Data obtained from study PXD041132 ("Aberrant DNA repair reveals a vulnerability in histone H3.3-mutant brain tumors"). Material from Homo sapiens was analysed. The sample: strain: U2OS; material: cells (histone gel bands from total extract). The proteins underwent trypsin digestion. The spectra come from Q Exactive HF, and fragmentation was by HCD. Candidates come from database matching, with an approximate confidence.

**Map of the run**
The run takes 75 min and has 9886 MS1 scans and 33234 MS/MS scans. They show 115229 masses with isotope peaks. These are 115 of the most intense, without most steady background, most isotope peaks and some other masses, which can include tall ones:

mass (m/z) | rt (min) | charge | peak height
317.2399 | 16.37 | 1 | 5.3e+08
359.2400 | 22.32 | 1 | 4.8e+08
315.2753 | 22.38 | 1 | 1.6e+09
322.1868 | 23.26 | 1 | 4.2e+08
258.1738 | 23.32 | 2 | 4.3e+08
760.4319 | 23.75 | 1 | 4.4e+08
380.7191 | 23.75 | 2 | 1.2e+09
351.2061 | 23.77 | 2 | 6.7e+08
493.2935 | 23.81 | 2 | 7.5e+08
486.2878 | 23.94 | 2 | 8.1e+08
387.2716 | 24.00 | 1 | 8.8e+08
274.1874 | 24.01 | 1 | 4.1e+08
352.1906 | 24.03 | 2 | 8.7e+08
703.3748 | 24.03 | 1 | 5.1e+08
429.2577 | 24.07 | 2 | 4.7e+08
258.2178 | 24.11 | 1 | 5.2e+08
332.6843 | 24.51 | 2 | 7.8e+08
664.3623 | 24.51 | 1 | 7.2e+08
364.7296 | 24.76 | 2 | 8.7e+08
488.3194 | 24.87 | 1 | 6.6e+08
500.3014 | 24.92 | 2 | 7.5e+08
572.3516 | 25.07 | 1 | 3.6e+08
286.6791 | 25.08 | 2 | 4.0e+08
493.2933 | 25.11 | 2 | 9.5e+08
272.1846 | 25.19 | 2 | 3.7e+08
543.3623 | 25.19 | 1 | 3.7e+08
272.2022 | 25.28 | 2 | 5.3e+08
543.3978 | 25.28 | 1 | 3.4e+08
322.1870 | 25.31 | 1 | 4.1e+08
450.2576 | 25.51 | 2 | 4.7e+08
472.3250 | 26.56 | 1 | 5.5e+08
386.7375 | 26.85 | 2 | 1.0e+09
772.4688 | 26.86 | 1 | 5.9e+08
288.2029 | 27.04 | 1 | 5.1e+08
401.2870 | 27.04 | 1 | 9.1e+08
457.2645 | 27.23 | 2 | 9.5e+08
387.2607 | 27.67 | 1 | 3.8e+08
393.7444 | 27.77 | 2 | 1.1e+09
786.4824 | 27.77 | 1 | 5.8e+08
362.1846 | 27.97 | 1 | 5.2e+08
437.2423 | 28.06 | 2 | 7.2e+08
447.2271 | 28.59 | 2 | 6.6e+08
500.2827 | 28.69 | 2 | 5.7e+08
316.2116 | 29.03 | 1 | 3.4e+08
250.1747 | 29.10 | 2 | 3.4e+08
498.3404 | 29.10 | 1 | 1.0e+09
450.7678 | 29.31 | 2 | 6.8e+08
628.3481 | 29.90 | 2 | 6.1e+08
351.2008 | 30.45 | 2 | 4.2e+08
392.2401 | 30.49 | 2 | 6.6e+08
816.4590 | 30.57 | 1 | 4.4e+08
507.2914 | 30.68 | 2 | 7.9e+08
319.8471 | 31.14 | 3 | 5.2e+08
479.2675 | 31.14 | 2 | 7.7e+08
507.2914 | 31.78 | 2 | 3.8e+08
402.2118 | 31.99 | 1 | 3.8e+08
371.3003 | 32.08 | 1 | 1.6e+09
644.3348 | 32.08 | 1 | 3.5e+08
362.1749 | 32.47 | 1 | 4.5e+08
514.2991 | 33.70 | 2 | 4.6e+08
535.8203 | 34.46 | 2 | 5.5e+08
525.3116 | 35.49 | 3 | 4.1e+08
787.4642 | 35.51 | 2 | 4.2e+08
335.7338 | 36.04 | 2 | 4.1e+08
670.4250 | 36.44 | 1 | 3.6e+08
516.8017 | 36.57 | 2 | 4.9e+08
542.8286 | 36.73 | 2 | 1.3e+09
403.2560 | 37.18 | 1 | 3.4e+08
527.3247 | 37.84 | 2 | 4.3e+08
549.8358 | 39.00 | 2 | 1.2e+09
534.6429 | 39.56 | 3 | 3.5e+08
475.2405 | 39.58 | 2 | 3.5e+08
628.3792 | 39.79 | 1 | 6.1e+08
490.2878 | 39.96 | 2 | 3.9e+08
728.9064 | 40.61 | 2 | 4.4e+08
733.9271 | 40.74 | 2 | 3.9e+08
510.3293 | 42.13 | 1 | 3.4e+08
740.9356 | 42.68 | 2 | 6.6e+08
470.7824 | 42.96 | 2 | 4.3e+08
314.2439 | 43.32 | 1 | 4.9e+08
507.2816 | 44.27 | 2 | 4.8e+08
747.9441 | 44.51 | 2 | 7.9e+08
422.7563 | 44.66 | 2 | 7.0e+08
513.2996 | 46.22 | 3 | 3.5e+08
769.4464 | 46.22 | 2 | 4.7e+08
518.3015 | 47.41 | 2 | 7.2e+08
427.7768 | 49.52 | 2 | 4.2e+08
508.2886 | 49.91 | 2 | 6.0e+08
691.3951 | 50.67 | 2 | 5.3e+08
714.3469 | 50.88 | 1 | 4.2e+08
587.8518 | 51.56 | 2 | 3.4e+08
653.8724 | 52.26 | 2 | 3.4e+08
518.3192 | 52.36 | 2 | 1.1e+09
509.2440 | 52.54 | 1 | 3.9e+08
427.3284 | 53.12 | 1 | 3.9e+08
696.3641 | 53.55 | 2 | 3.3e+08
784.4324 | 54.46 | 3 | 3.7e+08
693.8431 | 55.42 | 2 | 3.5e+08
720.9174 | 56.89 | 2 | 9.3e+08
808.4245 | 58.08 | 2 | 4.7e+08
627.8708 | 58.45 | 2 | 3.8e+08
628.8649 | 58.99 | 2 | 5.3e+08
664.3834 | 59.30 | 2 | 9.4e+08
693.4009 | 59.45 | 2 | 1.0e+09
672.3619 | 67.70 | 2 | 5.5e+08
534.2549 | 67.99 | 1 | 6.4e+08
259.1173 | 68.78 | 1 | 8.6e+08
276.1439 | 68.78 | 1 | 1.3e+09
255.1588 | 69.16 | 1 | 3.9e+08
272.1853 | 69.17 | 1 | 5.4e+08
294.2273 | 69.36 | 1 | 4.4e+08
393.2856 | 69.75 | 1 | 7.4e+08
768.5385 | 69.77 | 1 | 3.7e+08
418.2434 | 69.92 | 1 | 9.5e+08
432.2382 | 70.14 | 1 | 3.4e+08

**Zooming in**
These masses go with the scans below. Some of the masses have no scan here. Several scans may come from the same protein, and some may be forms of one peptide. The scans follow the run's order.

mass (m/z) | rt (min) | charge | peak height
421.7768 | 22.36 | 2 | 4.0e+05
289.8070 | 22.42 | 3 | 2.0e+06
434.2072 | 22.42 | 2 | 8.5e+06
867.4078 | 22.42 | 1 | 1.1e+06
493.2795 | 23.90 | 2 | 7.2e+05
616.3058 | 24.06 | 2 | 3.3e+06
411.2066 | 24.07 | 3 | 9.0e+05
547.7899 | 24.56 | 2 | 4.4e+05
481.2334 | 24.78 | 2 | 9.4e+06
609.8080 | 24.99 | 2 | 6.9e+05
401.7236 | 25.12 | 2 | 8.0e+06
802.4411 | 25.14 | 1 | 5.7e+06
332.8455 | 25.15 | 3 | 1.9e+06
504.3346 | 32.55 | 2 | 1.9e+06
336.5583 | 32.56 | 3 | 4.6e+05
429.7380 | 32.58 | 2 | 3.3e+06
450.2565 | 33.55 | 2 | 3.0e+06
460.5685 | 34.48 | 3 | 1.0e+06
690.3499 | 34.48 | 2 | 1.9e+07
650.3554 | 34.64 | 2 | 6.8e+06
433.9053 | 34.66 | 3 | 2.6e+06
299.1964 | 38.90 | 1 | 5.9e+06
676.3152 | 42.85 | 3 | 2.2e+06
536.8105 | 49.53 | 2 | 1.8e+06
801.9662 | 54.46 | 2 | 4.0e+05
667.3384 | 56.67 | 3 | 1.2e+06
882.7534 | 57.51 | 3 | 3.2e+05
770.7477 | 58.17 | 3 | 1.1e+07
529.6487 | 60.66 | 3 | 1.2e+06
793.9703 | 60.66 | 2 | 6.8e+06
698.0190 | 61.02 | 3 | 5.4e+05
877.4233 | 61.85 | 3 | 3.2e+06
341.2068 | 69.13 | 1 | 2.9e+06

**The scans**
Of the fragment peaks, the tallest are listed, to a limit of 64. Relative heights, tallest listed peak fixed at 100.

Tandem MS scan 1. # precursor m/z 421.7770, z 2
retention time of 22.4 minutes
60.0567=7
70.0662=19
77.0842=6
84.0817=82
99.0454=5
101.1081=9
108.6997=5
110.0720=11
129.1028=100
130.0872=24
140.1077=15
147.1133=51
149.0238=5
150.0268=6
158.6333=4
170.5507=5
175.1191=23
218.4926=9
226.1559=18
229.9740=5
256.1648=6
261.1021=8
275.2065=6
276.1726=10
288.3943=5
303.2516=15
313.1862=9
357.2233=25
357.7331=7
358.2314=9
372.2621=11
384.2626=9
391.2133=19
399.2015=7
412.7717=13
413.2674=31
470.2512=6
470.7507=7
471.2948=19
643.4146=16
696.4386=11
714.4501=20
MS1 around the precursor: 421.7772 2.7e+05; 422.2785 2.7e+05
Explained peaks: 129.1028 y1-H2O | 84.0817 imm K-NH3 | 147.1133 y1 | 413.2674 p-NH3²⁺ | 130.0872 y1-NH3 | 714.4501 y6 | 471.2948 b4 | 70.0662 imm P | 643.4146 y5 | 412.7717 p-H2O²⁺ | 696.4386 b6 | 372.2621 y3 | 101.1081 a1 | 357.7331 y6²⁺ | 275.2065 y2
Candidate peptides:
#1 KASK[Propionyl]PKK: fairly high, 90%

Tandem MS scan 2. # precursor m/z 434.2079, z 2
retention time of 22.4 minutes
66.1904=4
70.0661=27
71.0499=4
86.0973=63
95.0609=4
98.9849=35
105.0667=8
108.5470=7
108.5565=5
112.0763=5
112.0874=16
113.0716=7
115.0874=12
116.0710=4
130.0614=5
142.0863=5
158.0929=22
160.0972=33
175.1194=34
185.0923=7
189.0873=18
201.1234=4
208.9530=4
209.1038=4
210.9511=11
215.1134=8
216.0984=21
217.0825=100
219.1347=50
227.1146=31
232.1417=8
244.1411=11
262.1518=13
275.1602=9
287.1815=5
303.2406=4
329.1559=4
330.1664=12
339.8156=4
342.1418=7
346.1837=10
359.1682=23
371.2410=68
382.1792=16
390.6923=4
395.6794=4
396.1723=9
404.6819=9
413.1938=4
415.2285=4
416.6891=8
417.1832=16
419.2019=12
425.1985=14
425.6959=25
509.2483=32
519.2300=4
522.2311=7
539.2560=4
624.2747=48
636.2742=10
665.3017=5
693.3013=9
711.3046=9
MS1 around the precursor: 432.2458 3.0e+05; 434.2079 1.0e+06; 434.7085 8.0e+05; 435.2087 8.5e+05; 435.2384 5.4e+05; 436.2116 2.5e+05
Explained peaks: 624.2747 y5 | 175.1194 y1 | 509.2483 y4 | 227.1146 b2-NH3 | 425.6959 p-NH3²⁺ | 359.1682 b3 | 158.0929 y1-NH3 | 112.0874 imm R-NH3 | 382.1792 y6-NH3²⁺ | 425.1985 p-H2O²⁺ | 244.1411 b2 | 346.1837 y3 | 636.2742 b5 | 693.3013 b6 | 215.1134 y2-NH3 | 232.1417 y2 | 342.1418 b3-NH3 | 522.2311 b4 | 665.3017 a6 | 329.1559 y3-NH3 | 390.6923 y6²⁺
Candidate peptides:
#1 SRDYNGR: high, 99%

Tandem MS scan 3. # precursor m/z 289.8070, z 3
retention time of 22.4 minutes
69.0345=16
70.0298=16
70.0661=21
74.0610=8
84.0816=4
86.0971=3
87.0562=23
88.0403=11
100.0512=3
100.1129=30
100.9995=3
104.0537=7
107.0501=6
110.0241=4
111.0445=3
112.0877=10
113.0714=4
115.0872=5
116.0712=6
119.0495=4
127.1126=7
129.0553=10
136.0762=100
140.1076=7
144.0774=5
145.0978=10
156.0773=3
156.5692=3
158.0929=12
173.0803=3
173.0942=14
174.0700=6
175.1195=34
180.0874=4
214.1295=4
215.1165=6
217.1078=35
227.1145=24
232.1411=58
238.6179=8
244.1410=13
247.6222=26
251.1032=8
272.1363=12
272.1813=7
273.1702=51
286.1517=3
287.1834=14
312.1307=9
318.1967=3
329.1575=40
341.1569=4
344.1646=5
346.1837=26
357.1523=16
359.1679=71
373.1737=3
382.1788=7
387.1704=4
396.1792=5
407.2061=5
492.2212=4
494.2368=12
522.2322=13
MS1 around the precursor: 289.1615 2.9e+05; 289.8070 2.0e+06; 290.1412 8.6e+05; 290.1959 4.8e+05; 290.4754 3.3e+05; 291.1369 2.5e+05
Same neutral mass as scan 2, at another charge and at about the same time. The peaks in common include that scan's b2, b3, b4, y1, y2 and y3.
Explained peaks: 136.0762 imm Y | 359.1679 b3 | 232.1411 y2 | 329.1575 y3-NH3 | 175.1195 y1 | 346.1837 y3 | 227.1145 b2-NH3 | 87.0562 imm N | 522.2322 b4 | 244.1410 b2 | 158.0929 y1-NH3 | 494.2368 a4 | 272.1363 internal-RD | 88.0403 imm D | 112.0877 imm R-NH3 | 382.1788 y6-NH3²⁺ | 215.1165 y2-NH3 | 341.1569 b3-H2O | 492.2212 y4-NH3 | 214.1295 y2-H2O | 180.0874 b3²⁺
Candidate peptides:
#1 SRDYNGR: high, 98%

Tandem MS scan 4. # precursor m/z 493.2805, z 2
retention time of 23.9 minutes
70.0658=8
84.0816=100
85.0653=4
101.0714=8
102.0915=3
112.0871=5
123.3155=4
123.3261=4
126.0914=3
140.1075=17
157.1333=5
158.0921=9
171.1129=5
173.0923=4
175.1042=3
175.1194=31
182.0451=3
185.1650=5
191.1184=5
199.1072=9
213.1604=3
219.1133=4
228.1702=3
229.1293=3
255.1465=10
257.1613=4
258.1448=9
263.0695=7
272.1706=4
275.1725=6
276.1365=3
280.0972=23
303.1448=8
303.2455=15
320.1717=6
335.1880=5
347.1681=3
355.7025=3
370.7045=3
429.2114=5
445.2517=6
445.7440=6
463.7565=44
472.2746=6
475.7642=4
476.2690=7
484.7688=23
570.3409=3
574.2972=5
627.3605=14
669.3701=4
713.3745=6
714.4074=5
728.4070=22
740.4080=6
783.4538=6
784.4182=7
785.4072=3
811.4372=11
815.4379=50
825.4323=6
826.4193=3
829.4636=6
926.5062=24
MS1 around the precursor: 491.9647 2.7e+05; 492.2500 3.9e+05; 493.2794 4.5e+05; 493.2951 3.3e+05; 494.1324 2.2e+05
Explained peaks: 175.1194 y1 | 484.7688 p-NH3²⁺ | 811.4372 b7 | 158.0921 y1-NH3 | 101.0714 imm Q | 784.4182 y7-NH3 | 740.4080 b6 | 445.2517 y4 | 713.3745 y6-NH3 | 783.4538 a7 | 574.2972 y5 | 335.1880 b5²⁺ | 112.0871 imm R-NH3 | 157.1333 a1 | 669.3701 b5 | 228.1702 a2 | 370.7045 b6²⁺ | 229.1293 y2-NH3
Candidate peptides:
#1 K[Propionyl]AREQAAR: fairly high, 85%

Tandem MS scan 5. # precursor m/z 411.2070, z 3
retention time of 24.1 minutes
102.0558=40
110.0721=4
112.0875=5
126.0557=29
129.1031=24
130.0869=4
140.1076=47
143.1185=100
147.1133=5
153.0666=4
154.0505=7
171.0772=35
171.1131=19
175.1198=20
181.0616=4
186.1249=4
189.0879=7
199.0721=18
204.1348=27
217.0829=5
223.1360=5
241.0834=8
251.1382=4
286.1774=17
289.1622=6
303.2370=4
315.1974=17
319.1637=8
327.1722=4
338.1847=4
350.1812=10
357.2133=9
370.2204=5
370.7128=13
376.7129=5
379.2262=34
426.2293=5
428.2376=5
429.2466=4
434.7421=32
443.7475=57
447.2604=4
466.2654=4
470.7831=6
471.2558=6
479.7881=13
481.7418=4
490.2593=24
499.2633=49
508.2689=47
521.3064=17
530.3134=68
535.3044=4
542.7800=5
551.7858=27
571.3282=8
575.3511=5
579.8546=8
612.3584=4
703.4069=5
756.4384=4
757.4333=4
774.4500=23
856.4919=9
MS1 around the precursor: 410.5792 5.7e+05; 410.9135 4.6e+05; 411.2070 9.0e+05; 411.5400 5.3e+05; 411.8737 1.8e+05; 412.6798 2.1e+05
Explained peaks: 443.7475 y6²⁺ | 499.2633 y7-H2O²⁺ | 508.2689 y7²⁺ | 102.0558 a1 | 379.2262 y5²⁺ | 434.7421 y6-H2O²⁺ | 551.7858 y8²⁺ | 175.1198 y1 | 199.0721 b2-H2O | 315.1974 y4²⁺ | 370.7128 y5-NH3²⁺ | 189.0879 a2 | 289.1622 y2 | 542.7800 y8-H2O²⁺ | 217.0829 b2 | 223.1360 y3²⁺ | 112.0875 imm R-NH3 | 428.2376 y3-NH3 | 612.3584 y4-NH3
Candidate peptides:
#1 ESEEQK[Propionyl]RNR: fairly high, 90%

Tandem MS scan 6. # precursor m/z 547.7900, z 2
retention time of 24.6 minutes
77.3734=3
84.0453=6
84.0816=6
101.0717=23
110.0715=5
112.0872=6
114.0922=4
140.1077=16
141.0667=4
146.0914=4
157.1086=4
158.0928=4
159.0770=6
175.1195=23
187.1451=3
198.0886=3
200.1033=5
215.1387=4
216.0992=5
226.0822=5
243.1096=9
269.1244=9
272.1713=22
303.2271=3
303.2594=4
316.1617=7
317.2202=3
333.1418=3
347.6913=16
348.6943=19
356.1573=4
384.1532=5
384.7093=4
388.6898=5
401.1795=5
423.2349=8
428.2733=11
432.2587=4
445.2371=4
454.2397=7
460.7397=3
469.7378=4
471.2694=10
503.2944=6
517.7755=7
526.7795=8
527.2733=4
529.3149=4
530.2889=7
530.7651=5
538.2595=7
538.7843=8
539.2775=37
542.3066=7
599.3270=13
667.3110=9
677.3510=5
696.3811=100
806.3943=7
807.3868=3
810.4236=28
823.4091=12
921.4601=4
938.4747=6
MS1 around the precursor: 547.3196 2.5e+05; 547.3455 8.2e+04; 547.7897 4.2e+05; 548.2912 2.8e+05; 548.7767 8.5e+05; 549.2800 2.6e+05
Explained peaks: 539.2775 p-NH3²⁺ | 175.1195 y1 | 272.1713 y2 | 347.6913 y5²⁺ | 823.4091 b6 | 428.2733 y3 | 667.3110 b5 | 538.7843 p-H2O²⁺ | 806.3943 b6-NH3 | 538.2595 b4 | 84.0453 imm E-H2O | 112.0872 imm R-NH3 | 677.3510 y5-NH3 | 110.0715 imm H | 158.0928 y1-NH3 | 157.1086 y1-H2O | 460.7397 b7²⁺
Candidate peptides:
#1 SK[Propionyl]EHERPR: fairly high, 85%

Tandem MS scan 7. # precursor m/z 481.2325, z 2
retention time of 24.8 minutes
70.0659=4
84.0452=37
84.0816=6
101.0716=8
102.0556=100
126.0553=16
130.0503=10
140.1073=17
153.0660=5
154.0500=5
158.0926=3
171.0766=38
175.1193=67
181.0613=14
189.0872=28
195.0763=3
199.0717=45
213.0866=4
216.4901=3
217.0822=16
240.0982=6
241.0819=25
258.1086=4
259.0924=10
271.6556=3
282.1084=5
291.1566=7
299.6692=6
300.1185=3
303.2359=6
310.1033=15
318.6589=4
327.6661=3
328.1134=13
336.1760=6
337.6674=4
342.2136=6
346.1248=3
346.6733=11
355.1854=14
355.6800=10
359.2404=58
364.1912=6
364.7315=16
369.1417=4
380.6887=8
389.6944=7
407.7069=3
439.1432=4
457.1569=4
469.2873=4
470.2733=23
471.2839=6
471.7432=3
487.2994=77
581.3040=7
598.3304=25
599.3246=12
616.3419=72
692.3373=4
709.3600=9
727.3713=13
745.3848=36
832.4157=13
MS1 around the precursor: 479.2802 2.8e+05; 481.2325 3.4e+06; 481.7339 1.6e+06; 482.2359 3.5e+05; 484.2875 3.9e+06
Explained peaks: 102.0556 a1 | 487.2994 y3 | 616.3419 y4 | 175.1193 y1 | 359.2404 y2 | 199.0717 b2-H2O | 84.0452 imm E-H2O | 745.3848 y5 | 189.0872 a2 | 241.0819 internal-EE-H2O | 598.3304 y4-H2O | 470.2733 y3-NH3 | 217.0822 b2 | 328.1134 b3-H2O | 832.4157 y6 | 727.3713 y5-H2O | 259.0924 internal-EE | 101.0716 imm Q | 240.0982 internal-EQ-H2O | 299.6692 y4-H2O²⁺ | 342.2136 y2-NH3 | 364.1912 y5-H2O²⁺ | 258.1086 internal-EQ | 469.2873 y3-H2O | 457.1569 b4-H2O | 407.7069 y6-H2O²⁺ | 158.0926 y1-NH3 | 346.1248 b3
Candidate peptides:
#1 ESEEQK[Propionyl]R: fairly high, 90%

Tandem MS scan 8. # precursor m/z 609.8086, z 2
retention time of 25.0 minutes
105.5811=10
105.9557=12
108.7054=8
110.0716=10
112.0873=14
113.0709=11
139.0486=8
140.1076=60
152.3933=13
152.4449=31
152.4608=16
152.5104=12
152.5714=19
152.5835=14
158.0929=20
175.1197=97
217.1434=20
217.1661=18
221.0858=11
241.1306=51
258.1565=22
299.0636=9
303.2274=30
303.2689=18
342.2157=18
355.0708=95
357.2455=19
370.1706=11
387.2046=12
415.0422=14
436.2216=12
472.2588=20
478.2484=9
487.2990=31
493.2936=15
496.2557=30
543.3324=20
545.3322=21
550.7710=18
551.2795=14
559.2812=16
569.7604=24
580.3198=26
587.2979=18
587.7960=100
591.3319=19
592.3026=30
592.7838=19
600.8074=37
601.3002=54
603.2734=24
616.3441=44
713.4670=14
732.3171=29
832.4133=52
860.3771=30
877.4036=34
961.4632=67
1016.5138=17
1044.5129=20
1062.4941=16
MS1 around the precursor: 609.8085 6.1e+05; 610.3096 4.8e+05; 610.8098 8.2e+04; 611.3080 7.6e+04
Compared with scan 7, this peptide measures about 257.15 Da heavier. Recurring here: scan 7's y1, y3, y4 and y6. Shifted by that mass: that scan's b3 to 603.2734 (b5 here).
Explained peaks: 175.1197 y1 | 961.4632 y7 | 601.3002 p-NH3²⁺ | 832.4133 y6 | 241.1306 b2-NH3 | 616.3441 y4 | 600.8074 p-H2O²⁺ | 487.2990 y3 | 860.3771 b7 | 732.3171 b6 | 603.2734 b5 | 258.1565 b2 | 158.0929 y1-NH3 | 550.7710 y8-NH3²⁺ | 342.2157 y2-NH3 | 559.2812 y8²⁺ | 112.0873 imm R-NH3 | 387.2046 b3 | 370.1706 b3-NH3
Candidate peptides:
#1 TRESEEQK[Propionyl]R: fairly high, 90%

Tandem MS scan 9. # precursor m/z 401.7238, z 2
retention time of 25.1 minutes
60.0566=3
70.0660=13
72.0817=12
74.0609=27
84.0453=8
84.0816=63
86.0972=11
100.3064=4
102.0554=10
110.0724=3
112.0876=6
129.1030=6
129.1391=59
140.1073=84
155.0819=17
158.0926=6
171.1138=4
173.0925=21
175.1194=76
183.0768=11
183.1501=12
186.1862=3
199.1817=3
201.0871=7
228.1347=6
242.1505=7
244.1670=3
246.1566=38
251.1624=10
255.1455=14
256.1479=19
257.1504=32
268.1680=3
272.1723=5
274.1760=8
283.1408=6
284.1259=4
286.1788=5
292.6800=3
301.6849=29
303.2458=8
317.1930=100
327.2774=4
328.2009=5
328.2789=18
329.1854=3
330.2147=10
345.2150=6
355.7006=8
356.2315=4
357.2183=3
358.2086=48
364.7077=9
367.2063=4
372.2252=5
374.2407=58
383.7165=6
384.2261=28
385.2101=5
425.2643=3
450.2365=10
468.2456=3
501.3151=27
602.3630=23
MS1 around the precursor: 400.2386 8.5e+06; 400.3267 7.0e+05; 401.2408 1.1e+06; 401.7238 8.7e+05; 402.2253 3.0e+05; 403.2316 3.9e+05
Explained peaks: 317.1930 y3 | 175.1194 y1 | 246.1566 y2 | 301.6849 y5²⁺ | 501.3151 y4 | 74.0609 imm T | 602.3630 y5 | 173.0925 a2 | 183.0768 b2-H2O | 251.1624 y4²⁺ | 102.0554 a1 | 84.0453 imm E-H2O | 201.0871 b2 | 158.0926 y1-NH3 | 112.0876 imm R-NH3 | 328.2009 y6-H2O²⁺ | 284.1259 b3-H2O | 292.6800 y5-H2O²⁺ | 468.2456 b4-H2O
Candidate peptides:
#1 EATK[Propionyl]AAR: fairly high, 90%

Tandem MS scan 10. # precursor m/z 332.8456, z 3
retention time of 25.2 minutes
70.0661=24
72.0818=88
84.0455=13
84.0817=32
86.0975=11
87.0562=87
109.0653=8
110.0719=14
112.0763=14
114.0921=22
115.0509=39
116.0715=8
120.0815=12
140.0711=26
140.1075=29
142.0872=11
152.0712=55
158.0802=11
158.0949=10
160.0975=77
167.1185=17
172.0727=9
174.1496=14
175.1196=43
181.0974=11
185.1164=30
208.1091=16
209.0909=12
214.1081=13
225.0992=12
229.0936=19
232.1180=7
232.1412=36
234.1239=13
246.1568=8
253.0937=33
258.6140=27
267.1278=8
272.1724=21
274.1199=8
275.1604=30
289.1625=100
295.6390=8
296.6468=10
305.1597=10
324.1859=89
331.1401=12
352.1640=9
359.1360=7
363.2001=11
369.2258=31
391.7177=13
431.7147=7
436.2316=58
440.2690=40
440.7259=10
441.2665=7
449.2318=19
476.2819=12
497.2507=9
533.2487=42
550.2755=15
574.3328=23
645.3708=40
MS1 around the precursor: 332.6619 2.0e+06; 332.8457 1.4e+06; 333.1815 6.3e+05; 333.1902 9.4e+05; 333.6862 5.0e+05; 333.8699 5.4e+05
Explained peaks: 72.0818 imm V | 175.1196 y1 | 645.3708 y6 | 574.3328 y5 | 449.2318 y8²⁺ | 110.0719 imm H | 391.7177 y7²⁺ | 158.0949 y1-NH3 | 352.1640 b3 | 246.1568 y2
Candidate peptides:
#1 VDHAGK[Propionyl]SAR: medium, 70%

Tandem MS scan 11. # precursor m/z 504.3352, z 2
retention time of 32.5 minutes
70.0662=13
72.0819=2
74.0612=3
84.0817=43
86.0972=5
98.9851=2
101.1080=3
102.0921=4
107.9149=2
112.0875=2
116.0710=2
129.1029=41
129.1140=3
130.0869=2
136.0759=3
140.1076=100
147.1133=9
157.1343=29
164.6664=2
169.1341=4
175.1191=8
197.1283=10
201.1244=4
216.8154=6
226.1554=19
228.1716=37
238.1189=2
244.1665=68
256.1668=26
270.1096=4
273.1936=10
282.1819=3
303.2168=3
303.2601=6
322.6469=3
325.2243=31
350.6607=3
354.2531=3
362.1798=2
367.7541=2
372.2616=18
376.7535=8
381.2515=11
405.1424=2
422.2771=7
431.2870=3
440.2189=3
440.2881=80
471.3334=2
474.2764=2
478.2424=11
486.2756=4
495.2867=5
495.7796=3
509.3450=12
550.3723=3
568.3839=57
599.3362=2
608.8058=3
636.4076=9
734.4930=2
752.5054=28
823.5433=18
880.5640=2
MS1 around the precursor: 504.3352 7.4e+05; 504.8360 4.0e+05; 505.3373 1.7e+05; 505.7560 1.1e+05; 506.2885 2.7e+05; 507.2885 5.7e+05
Explained peaks: 440.2881 b3 | 244.1665 y2 | 568.3839 y5 | 84.0817 imm K-NH3 | 129.1029 y1-H2O | 228.1716 a2 | 325.2243 internal-PVK | 157.1343 a1 | 752.5054 y6 | 256.1668 b2 | 226.1554 y2-H2O | 372.2616 y3 | 823.5433 y7 | 70.0662 imm P | 509.3450 internal-K[Propionyl]PVK | 381.2515 internal-K[Propionyl]PV | 197.1283 internal-PV | 636.4076 b5 | 147.1133 y1 | 376.7535 y6²⁺ | 422.2771 b3-H2O | 169.1341 internal-PV-CO | 282.1819 internal-K[Propionyl]P | 431.2870 b7²⁺ | 354.2531 y3-H2O | 101.1080 imm K | 72.0819 imm V | 471.3334 y4 | 130.0869 y1-NH3
Candidate peptides:
#1 K[Propionyl]AK[Propionyl]PVKPK: fairly high, 90%

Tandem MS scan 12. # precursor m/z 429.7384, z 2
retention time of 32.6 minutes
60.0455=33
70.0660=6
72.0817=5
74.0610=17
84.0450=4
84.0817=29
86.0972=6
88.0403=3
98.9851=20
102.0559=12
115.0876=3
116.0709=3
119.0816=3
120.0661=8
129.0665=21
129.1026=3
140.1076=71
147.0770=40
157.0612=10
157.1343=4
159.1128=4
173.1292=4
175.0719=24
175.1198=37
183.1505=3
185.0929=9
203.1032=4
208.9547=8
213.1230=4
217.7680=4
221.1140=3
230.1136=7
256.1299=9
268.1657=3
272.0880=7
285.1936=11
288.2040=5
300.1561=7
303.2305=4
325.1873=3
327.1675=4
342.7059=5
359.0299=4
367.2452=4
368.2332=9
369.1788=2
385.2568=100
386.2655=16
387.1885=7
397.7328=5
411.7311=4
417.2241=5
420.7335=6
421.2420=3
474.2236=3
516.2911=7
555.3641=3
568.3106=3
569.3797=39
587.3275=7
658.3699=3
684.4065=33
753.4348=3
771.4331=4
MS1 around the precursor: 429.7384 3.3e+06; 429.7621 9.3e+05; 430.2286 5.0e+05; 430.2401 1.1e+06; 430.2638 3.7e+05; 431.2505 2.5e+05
Explained peaks: 385.2568 y3 | 147.0770 a2 | 569.3797 y4 | 175.1198 y1 | 684.4065 y5 | 60.0455 a1 | 175.0719 b2 | 285.1936 y4²⁺ | 157.0612 b2-H2O | 368.2332 y3-NH3 | 300.1561 internal-DK[Propionyl] | 272.0880 b3-H2O | 387.1885 internal-SDK[Propionyl] | 420.7335 p-H2O²⁺ | 70.0660 imm P | 86.0972 imm L/I | 342.7059 y5²⁺ | 288.2040 y2 | 771.4331 y6 | 367.2452 y3-H2O | 88.0403 imm D | 474.2236 b4 | 753.4348 y6-H2O | 369.1788 internal-SDK[Propionyl]-H2O
Candidate peptides:
#1 SSDK[Propionyl]PIR: fairly high, 90%

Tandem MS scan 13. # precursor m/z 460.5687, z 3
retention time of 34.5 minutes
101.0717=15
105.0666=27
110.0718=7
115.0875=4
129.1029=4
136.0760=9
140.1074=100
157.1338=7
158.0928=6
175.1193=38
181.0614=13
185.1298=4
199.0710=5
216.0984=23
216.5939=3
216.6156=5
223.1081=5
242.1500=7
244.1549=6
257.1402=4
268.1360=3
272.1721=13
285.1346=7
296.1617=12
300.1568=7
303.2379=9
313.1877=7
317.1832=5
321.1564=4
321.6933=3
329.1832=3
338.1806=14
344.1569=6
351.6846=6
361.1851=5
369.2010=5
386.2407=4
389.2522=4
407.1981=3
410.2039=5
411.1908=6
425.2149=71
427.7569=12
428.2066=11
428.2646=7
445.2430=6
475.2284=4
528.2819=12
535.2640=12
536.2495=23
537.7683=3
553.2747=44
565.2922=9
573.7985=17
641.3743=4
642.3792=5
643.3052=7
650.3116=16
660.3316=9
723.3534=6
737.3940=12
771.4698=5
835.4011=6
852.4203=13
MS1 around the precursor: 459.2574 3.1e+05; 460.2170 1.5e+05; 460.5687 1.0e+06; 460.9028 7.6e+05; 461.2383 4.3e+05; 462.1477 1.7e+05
Explained peaks: 425.2149 y3 | 553.2747 y4 | 175.1193 y1 | 536.2495 y4-NH3 | 216.0984 b2 | 573.7985 y8-H2O²⁺ | 101.0717 imm Q | 338.1806 y2 | 852.4203 y6 | 528.2819 b4 | 737.3940 y5 | 535.2640 y4-H2O | 136.0760 imm Y | 643.3052 b5 | 313.1877 internal-QK[Propionyl] | 300.1568 internal-K[Propionyl]D | 344.1569 b3 | 158.0928 y1-NH3 | 835.4011 y6-NH3 | 369.2010 y5²⁺ | 199.0710 b2-NH3 | 321.1564 y2-NH3 | 268.1360 y4-H2O²⁺
Candidate peptides:
#1 SQQK[Propionyl]DK[Propionyl]QSYR: fairly high, 90%

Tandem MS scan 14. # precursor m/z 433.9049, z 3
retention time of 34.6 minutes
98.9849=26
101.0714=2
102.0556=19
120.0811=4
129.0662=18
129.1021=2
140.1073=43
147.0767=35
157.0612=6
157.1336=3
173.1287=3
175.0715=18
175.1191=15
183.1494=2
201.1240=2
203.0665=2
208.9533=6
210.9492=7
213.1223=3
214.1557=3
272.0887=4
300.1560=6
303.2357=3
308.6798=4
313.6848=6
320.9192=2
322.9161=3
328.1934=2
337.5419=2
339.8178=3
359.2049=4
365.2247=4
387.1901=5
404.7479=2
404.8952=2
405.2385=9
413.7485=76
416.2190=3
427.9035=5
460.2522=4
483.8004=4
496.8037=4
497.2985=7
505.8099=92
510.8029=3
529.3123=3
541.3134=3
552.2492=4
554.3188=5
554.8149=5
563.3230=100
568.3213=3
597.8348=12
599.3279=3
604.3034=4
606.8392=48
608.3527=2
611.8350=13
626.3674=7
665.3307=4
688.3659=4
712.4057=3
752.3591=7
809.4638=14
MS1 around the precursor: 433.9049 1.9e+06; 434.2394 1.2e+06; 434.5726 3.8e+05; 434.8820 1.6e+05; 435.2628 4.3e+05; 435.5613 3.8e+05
Against scan 12, the neutral mass is about 441.23 Da heavier. Shared peaks include that scan's b2 and y1. Moved by the same mass, divided by the ion's charge: that scan's y4²⁺ to 505.8099 (y8²⁺ here), y5²⁺ to 563.3230 (y9²⁺ here).
Explained peaks: 563.3230 y9²⁺ | 505.8099 y8²⁺ | 413.7485 y7²⁺ | 606.8392 y10²⁺ | 147.0767 a2 | 175.0715 b2 | 175.1191 y1 | 809.4638 y7-NH3 | 597.8348 y10-H2O²⁺ | 405.2385 y7-NH3²⁺ | 497.2985 y8-NH3²⁺ | 157.0612 b2-H2O | 300.1560 internal-DK[Propionyl] | 554.8149 y9-NH3²⁺ | 554.3188 y9-H2O²⁺ | 387.1901 internal-SDK[Propionyl] | 427.9035 p-H2O³⁺ | 460.2522 y4 | 365.2247 y6²⁺ | 359.2049 y3 | 496.8037 y8-H2O²⁺ | 272.0887 b3-H2O | 308.6798 y5²⁺ | 599.3279 y5-NH3 | 712.4057 y6-NH3 | 337.5419 y8³⁺ | 404.7479 y7-H2O²⁺ | 404.8952 y10³⁺ | 203.0665 internal-SD
Candidate peptides:
#1 SSDK[Propionyl]PIRTPSR: fairly high, 90%

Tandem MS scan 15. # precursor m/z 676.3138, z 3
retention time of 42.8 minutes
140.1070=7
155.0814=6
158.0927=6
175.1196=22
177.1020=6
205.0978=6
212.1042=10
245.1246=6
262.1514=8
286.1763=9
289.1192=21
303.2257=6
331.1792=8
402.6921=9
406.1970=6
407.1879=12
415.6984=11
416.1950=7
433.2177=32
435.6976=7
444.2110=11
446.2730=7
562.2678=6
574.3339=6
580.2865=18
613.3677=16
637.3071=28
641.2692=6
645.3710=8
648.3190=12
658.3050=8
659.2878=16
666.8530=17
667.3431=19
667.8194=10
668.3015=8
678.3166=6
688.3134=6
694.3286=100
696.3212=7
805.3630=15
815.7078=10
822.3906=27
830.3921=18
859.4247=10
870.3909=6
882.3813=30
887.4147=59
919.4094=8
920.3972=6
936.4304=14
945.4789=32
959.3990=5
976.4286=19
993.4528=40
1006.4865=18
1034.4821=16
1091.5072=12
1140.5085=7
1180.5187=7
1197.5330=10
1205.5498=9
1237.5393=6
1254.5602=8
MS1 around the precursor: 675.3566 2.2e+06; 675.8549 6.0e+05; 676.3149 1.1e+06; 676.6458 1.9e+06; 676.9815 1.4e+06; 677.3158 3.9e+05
Explained peaks: 694.3286 y7 | 887.4147 b10 | 993.4528 y10 | 433.2177 y4 | 637.3071 y6 | 822.3906 y8 | 175.1196 y1 | 976.4286 y10-NH3 | 1006.4865 a11 | 580.2865 y5 | 830.3921 b9 | 1034.4821 b11 | 659.2878 b7-NH3 | 805.3630 y8-NH3 | 936.4304 y9 | 1091.5072 b12 | 407.1879 b9-NH3²⁺ | 444.2110 b10²⁺ | 415.6984 b9²⁺ | 212.1042 internal-NP | 859.4247 a10 | 1197.5330 y12 | 402.6921 y8-H2O²⁺ | 1205.5498 b13 | 262.1514 y2 | 658.3050 b7-H2O | 1254.5602 y13 | 919.4094 y9-NH3 | 1180.5187 y12-NH3 | 435.6976 b10-NH3²⁺ | 416.1950 internal-PGGFG | 155.0814 internal-PG | 177.1020 internal-FG-CO | 205.0978 internal-FG | 870.3909 b10-NH3 | 245.1246 y2-NH3 | 1237.5393 y13-NH3 | 158.0927 y1-NH3
Candidate peptides:
#1 SGRFGGNPGGFGNQGGFGNSR: high, 99%

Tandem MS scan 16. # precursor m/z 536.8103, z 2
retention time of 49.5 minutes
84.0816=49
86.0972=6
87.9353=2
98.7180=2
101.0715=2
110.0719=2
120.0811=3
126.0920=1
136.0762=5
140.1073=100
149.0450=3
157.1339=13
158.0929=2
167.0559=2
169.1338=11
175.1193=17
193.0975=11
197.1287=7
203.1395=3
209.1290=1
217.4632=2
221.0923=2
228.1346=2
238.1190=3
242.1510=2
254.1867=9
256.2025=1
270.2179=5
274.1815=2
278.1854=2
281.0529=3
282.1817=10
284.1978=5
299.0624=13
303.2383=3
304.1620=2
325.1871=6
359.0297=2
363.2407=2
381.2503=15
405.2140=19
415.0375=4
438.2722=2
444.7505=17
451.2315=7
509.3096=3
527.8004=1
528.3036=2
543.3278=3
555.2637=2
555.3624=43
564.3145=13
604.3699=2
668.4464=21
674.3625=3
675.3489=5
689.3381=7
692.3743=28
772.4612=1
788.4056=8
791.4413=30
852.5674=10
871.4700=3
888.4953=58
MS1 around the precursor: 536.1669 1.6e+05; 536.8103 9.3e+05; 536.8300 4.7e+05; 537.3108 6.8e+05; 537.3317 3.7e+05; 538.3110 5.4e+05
Explained peaks: 888.4953 y7 | 791.4413 y6 | 692.3743 y5 | 444.7505 y7²⁺ | 175.1193 y1 | 381.2503 b3 | 157.1339 a1 | 564.3145 y4 | 169.1338 internal-PV-CO | 282.1817 b2 | 254.1867 a2 | 451.2315 y3 | 197.1287 internal-PV | 86.0972 imm L/I | 325.1871 internal-PVQ | 675.3489 y5-NH3 | 509.3096 b4 | 120.0811 imm F | 871.4700 y7-NH3 | 674.3625 y5-H2O | 228.1346 internal-VQ | 101.0715 imm Q | 304.1620 y2 | 528.3036 p-NH3²⁺ | 438.2722 internal-PVQI | 158.0929 y1-NH3 | 363.2407 b3-H2O | 242.1510 internal-QI
Candidate peptides:
#1 K[Propionyl]PVQIFER: medium, 80%
#2 [Propionyl]-KPVQIFER: very low, 10%

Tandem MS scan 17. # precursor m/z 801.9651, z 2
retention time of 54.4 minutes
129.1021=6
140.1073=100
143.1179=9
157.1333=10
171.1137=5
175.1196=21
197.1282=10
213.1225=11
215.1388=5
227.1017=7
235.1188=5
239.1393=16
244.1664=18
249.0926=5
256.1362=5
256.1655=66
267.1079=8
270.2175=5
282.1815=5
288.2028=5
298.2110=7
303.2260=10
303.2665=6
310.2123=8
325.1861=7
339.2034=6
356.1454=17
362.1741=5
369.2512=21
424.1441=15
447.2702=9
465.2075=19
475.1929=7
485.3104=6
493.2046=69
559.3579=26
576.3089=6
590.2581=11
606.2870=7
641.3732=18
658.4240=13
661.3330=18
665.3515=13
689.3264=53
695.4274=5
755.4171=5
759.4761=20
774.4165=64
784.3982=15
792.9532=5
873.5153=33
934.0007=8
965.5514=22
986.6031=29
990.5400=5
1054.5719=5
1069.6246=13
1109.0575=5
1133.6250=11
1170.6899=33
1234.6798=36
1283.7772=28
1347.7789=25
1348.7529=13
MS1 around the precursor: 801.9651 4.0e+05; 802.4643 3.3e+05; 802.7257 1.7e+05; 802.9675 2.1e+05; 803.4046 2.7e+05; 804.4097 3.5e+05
Explained peaks: 256.1655 b2 | 1234.6798 y10 | 873.5153 y7 | 1170.6899 y10-CH4SO | 986.6031 y8 | 1283.7772 y11-CH4SO | 559.3579 y4 | 1347.7789 y11 | 175.1196 y1 | 369.2512 b3 | 759.4761 y6 | 239.1393 b2-NH3 | 658.4240 y5 | 1133.6250 y9 | 792.9532 p-H2O²⁺ | 362.1741 internal-LTM[Oxidation] | 288.2028 y2
Candidate peptides:
#1 AK[Propionyl]LTM[Oxidation]LNTVSK[Propionyl]IR: fairly high, 90%

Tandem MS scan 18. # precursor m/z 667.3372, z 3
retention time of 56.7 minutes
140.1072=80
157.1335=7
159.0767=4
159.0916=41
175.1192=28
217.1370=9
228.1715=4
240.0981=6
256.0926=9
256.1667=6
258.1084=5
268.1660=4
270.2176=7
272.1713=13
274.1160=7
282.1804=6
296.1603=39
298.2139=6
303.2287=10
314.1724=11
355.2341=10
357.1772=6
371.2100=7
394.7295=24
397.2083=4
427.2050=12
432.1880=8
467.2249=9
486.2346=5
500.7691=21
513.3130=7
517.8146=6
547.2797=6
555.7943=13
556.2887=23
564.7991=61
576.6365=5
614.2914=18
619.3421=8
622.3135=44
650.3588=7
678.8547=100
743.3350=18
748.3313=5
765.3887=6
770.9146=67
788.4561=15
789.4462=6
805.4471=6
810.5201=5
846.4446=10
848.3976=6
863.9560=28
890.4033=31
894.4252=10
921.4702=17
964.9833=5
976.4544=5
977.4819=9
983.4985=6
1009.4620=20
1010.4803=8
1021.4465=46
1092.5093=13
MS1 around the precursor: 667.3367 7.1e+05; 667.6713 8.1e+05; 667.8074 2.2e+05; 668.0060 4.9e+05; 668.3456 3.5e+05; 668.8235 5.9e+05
Explained peaks: 678.8547 y11²⁺ | 770.9146 y12²⁺ | 564.7991 y9²⁺ | 622.3135 y10²⁺ | 159.0916 imm W | 863.9560 y13²⁺ | 175.1192 y1 | 394.7295 y6²⁺ | 556.2887 y9-NH3²⁺ | 500.7691 y8²⁺ | 921.4702 y14²⁺ | 788.4561 y6 | 555.7943 y9-H2O²⁺ | 256.0926 b3-H2O | 371.2100 internal-WK[Propionyl] | 270.2176 internal-K[Propionyl]L-CO | 983.4985 y8-NH3 | 298.2139 internal-K[Propionyl]L | 848.3976 b14-NH3²⁺ | 357.1772 internal-LDQ | 486.2346 internal-DWK[Propionyl] | 964.9833 y15²⁺ | 159.0767 b2
Candidate peptides:
#1 ASDWK[Propionyl]LDQPDWTGRLR: fairly high, 90%

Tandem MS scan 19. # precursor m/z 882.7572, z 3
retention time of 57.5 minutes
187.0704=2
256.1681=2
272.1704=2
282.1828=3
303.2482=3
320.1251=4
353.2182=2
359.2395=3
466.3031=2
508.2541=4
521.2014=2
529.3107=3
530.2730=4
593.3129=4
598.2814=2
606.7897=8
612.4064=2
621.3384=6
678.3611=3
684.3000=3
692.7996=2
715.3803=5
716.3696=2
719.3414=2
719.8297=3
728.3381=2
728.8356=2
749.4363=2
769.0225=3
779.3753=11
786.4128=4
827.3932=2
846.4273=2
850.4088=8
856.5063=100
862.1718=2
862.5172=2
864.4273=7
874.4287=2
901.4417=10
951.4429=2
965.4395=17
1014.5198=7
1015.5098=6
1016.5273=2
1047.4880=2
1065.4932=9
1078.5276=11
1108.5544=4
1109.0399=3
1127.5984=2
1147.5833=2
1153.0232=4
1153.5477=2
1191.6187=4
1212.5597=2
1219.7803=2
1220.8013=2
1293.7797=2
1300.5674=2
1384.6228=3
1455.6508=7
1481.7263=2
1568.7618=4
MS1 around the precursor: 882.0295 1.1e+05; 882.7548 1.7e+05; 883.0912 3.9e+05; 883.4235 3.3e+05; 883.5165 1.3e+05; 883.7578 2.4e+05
Explained peaks: 965.4395 y8 | 779.3753 y6 | 1078.5276 y9 | 901.4417 y8-CH4SO | 1065.4932 b10 | 606.7897 b11²⁺ | 850.4088 y7 | 1455.6508 b14 | 864.4273 b8 | 1014.5198 y9-CH4SO | 621.3384 b5 | 715.3803 y6-CH4SO | 786.4128 y7-CH4SO | 508.2541 b4 | 593.3129 y4 | 320.1251 internal-FGD | 1191.6187 y10 | 1568.7618 b15 | 529.3107 y4-CH4SO | 684.3000 b13-NH3²⁺ | 719.8297 b14-NH3²⁺ | 678.3611 b6 | 359.2395 y2 | 1384.6228 b13 | 728.8356 b14²⁺ iso1 | 1047.4880 b10-H2O | 951.4429 b9 | 1212.5597 b11 | 692.7996 b13²⁺ | 728.3381 b14²⁺ | 846.4273 b8-H2O | 598.2814 b11-NH3²⁺
Candidate peptides:
#1 HGK[Propionyl]ELGGESNFGDALLDAGESM[Oxidation]K[Propionyl]R: fairly high, 90%

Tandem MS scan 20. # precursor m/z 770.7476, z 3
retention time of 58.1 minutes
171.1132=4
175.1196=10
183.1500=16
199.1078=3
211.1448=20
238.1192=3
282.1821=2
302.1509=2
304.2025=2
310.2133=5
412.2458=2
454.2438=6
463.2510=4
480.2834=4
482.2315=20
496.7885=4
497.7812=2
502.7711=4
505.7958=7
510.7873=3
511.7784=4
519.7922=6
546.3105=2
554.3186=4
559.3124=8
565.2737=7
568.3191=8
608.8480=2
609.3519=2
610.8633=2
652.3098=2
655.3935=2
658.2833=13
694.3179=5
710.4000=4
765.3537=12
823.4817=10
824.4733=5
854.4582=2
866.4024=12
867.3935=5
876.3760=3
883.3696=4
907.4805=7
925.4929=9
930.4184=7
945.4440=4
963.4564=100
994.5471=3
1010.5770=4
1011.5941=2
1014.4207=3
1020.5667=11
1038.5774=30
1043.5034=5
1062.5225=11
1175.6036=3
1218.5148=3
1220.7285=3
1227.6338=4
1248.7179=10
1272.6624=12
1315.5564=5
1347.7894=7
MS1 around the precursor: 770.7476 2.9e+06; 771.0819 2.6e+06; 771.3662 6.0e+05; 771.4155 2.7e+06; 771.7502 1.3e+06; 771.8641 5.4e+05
Explained peaks: 963.4564 y8 | 1038.5774 b9 | 482.2315 y8²⁺ | 211.1448 internal-IP | 183.1500 internal-IP-CO | 765.3537 y6 | 866.4024 y7 | 1272.6624 y11 | 1020.5667 b9-H2O | 1062.5225 y9 | 1248.7179 b11 | 175.1196 y1 | 925.4929 b8 | 559.3124 b10-H2O²⁺ | 568.3191 b10²⁺ | 907.4805 b8-H2O | 565.2737 y4 | 1347.7894 b12 | 454.2438 b8-H2O²⁺ | 519.7922 b9²⁺ | 694.3179 y5 | 310.2133 internal-PIV | 945.4440 y8-H2O | 1010.5770 a9 | 463.2510 b8²⁺ | 710.4000 b5 | 171.1132 internal-PT-CO | 199.1078 internal-PT | 510.7873 b9-H2O²⁺ | 1175.6036 y10 | 304.2025 a2
Candidate peptides:
#1 K[Propionyl]FGK[Propionyl]HGGTIPIVPTAEFQDR: medium, 75%
#2 [Propionyl]-KFGK[Propionyl]HGGTIPIVPTAEFQDR: very low, 10%

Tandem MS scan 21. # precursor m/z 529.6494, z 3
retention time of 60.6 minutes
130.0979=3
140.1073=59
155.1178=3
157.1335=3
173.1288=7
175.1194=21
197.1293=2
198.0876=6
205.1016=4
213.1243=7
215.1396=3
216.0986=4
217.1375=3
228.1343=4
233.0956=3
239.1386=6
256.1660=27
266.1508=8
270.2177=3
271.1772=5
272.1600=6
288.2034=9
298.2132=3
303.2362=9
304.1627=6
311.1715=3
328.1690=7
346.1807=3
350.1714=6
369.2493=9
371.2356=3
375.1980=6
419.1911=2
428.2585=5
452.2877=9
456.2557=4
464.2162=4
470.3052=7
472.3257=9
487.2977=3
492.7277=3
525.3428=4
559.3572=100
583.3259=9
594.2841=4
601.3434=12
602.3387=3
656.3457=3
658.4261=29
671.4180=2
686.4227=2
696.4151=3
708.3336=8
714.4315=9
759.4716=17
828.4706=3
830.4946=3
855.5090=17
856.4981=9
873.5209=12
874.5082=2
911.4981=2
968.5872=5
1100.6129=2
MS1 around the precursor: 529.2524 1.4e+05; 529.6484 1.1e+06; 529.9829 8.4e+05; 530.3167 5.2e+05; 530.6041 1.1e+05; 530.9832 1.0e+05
Compared with scan 17, the neutral mass is about 15.99 Da lighter. Shared peaks include scan 17's b2, b3, y1, y2, y4, y5, y6 and y7.
Explained peaks: 559.3572 y4 | 658.4261 y5 | 256.1660 b2 | 175.1194 y1 | 855.5090 y7-H2O | 759.4716 y6 | 601.3434 b5 | 873.5209 y7 | 583.3259 b5-H2O | 714.4315 b6 | 369.2493 b3 | 288.2034 y2 | 856.4981 y7-NH3 | 472.3257 y3 | 452.2877 b4-H2O | 470.3052 b4 | 328.1690 internal-LTM-H2O | 198.0876 internal-NT-H2O | 272.1600 internal-SK[Propionyl] | 239.1386 b2-NH3 | 428.2585 y7-H2O²⁺ | 968.5872 y8-H2O | 271.1772 y2-NH3 | 456.2557 b8-H2O²⁺ | 228.1343 internal-LN | 205.1016 internal-TM-CO | 216.0986 internal-NT | 270.2177 internal-K[Propionyl]L-CO | 298.2132 internal-K[Propionyl]L | 346.1807 internal-LTM | 215.1396 internal-LT | 828.4706 b7 | 371.2356 y6-H2O²⁺ | 233.0956 internal-TM | 696.4151 b6-H2O | 1100.6129 y9-NH3 | 911.4981 b8-H2O | 197.1293 internal-LT-H2O
Candidate peptides:
#1 AK[Propionyl]LTMLNTVSK[Propionyl]IR: fairly high, 90%

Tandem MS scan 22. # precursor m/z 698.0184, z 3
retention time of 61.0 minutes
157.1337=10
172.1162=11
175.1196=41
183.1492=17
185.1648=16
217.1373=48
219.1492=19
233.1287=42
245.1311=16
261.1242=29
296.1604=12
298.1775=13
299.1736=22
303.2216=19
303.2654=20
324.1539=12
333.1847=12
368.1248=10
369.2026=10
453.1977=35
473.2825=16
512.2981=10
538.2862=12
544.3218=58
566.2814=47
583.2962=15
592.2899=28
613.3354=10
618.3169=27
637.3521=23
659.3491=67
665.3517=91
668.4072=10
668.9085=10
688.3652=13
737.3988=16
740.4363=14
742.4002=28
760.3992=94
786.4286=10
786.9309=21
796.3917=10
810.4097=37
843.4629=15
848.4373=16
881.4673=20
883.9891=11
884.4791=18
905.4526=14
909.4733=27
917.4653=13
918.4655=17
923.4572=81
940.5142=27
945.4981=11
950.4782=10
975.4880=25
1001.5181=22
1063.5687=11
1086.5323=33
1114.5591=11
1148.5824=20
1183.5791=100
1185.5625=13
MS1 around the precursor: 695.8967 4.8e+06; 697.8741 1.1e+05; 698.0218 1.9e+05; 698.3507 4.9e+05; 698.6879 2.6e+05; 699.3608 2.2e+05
Explained peaks: 1183.5791 y9 | 760.3992 y6 | 665.3517 internal-PPEELV | 923.4572 y7 | 659.3491 y5 | 544.3218 y4 | 217.1373 a2 | 566.2814 internal-PPEEL | 233.1287 internal-PY-CO | 175.1196 y1 | 810.4097 b7 | 453.1977 internal-PPEE | 1086.5323 y8 | 261.1242 internal-PY | 592.2899 y9²⁺ | 909.4733 b8 | 299.1736 internal-K[Propionyl]N | 473.2825 y3 | 245.1311 b2 | 583.2962 y9-H2O²⁺ | 905.4526 y7-H2O | 324.1539 internal-PPE | 950.4782 b16-H2O²⁺
Candidate peptides:
#1 MLPPEELVPYYTDAK[Propionyl]NR: fairly high, 90%

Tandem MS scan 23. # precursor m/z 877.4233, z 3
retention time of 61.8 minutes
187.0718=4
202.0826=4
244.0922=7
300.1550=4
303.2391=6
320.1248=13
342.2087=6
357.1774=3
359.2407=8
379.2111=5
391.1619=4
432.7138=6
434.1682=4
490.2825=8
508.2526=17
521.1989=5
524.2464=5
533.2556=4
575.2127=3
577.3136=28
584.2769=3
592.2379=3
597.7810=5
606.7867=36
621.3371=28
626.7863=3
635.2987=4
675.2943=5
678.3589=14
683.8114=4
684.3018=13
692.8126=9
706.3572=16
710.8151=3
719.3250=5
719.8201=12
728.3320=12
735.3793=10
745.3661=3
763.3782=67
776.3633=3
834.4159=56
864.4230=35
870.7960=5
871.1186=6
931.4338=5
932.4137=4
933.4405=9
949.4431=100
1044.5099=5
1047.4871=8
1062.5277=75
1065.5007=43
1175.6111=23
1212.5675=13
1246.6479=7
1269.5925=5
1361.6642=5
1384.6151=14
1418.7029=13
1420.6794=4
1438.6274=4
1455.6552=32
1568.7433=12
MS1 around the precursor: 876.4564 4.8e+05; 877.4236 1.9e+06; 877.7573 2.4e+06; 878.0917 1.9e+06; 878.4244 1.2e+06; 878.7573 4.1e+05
Relative to scan 19, this peptide measures about 16.00 Da lighter. The peaks in common include that scan's b11, b11²⁺, b13, b13²⁺, b14, b14²⁺, b15 and y2. Shifted by that mass: scan 19's y4 to 577.3136, y6 to 763.3782, y7 to 834.4159, y8 to 949.4431, y9 to 1062.5277.
Explained peaks: 949.4431 y8 | 1062.5277 y9 | 763.3782 y6 | 834.4159 y7 | 1065.5007 b10 | 606.7867 b11²⁺ | 864.4230 b8 | 1455.6552 b14 | 577.3136 y4 | 621.3371 b5 | 1175.6111 y10 | 508.2526 b4 | 706.3572 y5 | 678.3589 b6 | 1384.6151 b13 | 1418.7029 y13 | 684.3018 b13-NH3²⁺ | 1212.5675 b11 | 320.1248 internal-FGD | 1568.7433 b15 | 719.8201 b14-NH3²⁺ | 728.3320 b14²⁺ | 735.3793 b7 | 692.8126 b13²⁺ | 933.4405 b9-H2O | 490.2825 y3 | 1047.4871 b10-H2O | 359.2407 y2 | 244.0922 internal-GGE | 1246.6479 y11 | 432.7138 b8²⁺ | 719.3250 b14-H2O²⁺ | 597.7810 b11-H2O²⁺ | 931.4338 y8-H2O | 379.2111 b3 | 524.2464 b10-H2O²⁺ | 1361.6642 y12 | 1044.5099 y9-H2O | 1269.5925 b12 | 187.0718 internal-GE | 932.4137 y8-NH3 | 683.8114 b13-H2O²⁺ | 391.1619 internal-FGDA | 202.0826 internal-SN | 533.2556 b10²⁺ | 434.1682 internal-NFGD | 635.2987 b12²⁺ | 1438.6274 b14-NH3 | 300.1550 internal-ELG | 745.3661 y6-H2O | 776.3633 b15-NH3²⁺ | 357.1774 internal-ELGG | 626.7863 b12-NH3²⁺
Candidate peptides:
#1 HGK[Propionyl]ELGGESNFGDALLDAGESMK[Propionyl]R: fairly high, 90%

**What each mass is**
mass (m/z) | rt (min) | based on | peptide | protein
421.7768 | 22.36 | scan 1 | KASK[Propionyl]PKK | H1-0
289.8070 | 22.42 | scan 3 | SRDYNGR | RBM3
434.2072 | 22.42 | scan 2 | SRDYNGR | RBM3
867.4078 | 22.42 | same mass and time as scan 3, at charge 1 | SRDYNGR | RBM3
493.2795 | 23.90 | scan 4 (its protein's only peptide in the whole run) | K[Propionyl]AREQAAR | SPAG7 (rests on one peptide)
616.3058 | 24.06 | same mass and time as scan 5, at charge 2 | ESEEQK[Propionyl]RNR | GLUD1 (or a close relative)
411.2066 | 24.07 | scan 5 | ESEEQK[Propionyl]RNR | GLUD1 (or a close relative)
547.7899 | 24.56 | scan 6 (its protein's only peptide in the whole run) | SK[Propionyl]EHERPR | FLII (rests on one peptide)
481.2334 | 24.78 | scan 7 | ESEEQK[Propionyl]R | GLUD1 (or a close relative)
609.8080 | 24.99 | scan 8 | TRESEEQK[Propionyl]R | GLUD1
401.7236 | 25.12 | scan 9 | EATK[Propionyl]AAR | CCT2
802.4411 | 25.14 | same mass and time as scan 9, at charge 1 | EATK[Propionyl]AAR | CCT2
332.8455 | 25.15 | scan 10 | VDHAGK[Propionyl]SAR (uncertain) | RBM3, if the peptide is right
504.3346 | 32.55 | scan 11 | K[Propionyl]AK[Propionyl]PVKPK | H1-0
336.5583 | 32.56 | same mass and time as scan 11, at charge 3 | K[Propionyl]AK[Propionyl]PVKPK | H1-0
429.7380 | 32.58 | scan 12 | SSDK[Propionyl]PIR | SH3GL1
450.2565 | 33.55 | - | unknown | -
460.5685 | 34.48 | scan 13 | SQQK[Propionyl]DK[Propionyl]QSYR | PAICS
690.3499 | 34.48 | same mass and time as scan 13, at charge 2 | SQQK[Propionyl]DK[Propionyl]QSYR | PAICS
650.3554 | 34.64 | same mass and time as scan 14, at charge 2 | SSDK[Propionyl]PIRTPSR | SH3GL1
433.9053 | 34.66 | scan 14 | SSDK[Propionyl]PIRTPSR | SH3GL1
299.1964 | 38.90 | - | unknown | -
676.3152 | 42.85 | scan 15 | SGRFGGNPGGFGNQGGFGNSR | TARDBP
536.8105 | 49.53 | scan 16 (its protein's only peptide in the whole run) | K[Propionyl]PVQIFER (site uncertain) | DGUOK (rests on one peptide)
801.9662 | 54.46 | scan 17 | AK[Propionyl]LTM[Oxidation]LNTVSK[Propionyl]IR | SH3GL1
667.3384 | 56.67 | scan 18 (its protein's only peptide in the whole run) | ASDWK[Propionyl]LDQPDWTGRLR | NECAP1 (rests on one peptide)
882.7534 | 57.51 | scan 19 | HGK[Propionyl]ELGGESNFGDALLDAGESM[Oxidation]K[Propionyl]R | SH3GL1
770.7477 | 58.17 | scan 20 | K[Propionyl]FGK[Propionyl]HGGTIPIVPTAEFQDR (site uncertain) | GLUD1
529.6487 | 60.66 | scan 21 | AK[Propionyl]LTMLNTVSK[Propionyl]IR | SH3GL1
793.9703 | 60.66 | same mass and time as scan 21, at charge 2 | AK[Propionyl]LTMLNTVSK[Propionyl]IR | SH3GL1
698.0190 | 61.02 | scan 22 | MLPPEELVPYYTDAK[Propionyl]NR | MRPL15
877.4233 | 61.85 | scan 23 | HGK[Propionyl]ELGGESNFGDALLDAGESMK[Propionyl]R | SH3GL1
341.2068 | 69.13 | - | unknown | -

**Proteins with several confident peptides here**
- Scans 1 and 11: 2 peptides of Histone H1.0 (H1-0, P07305). These scans cover residues 122-128 and 175-182 of its 194 residues.
- Scans 5, 7, 8 and 20: 4 peptides of Glutamate dehydrogenase 1, mitochondrial (GLUD1, P00367). These scans cover residues 91-101 and 477-496 of its 558 residues. 2 of the peptides could also come from a close relative.
- Scans 12, 14, 17, 19, 21 and 23: 4 peptides of Endophilin-A2 (SH3GL1, Q99961). These scans cover residues 66-78, 100-123 and 291-301 of its 368 residues.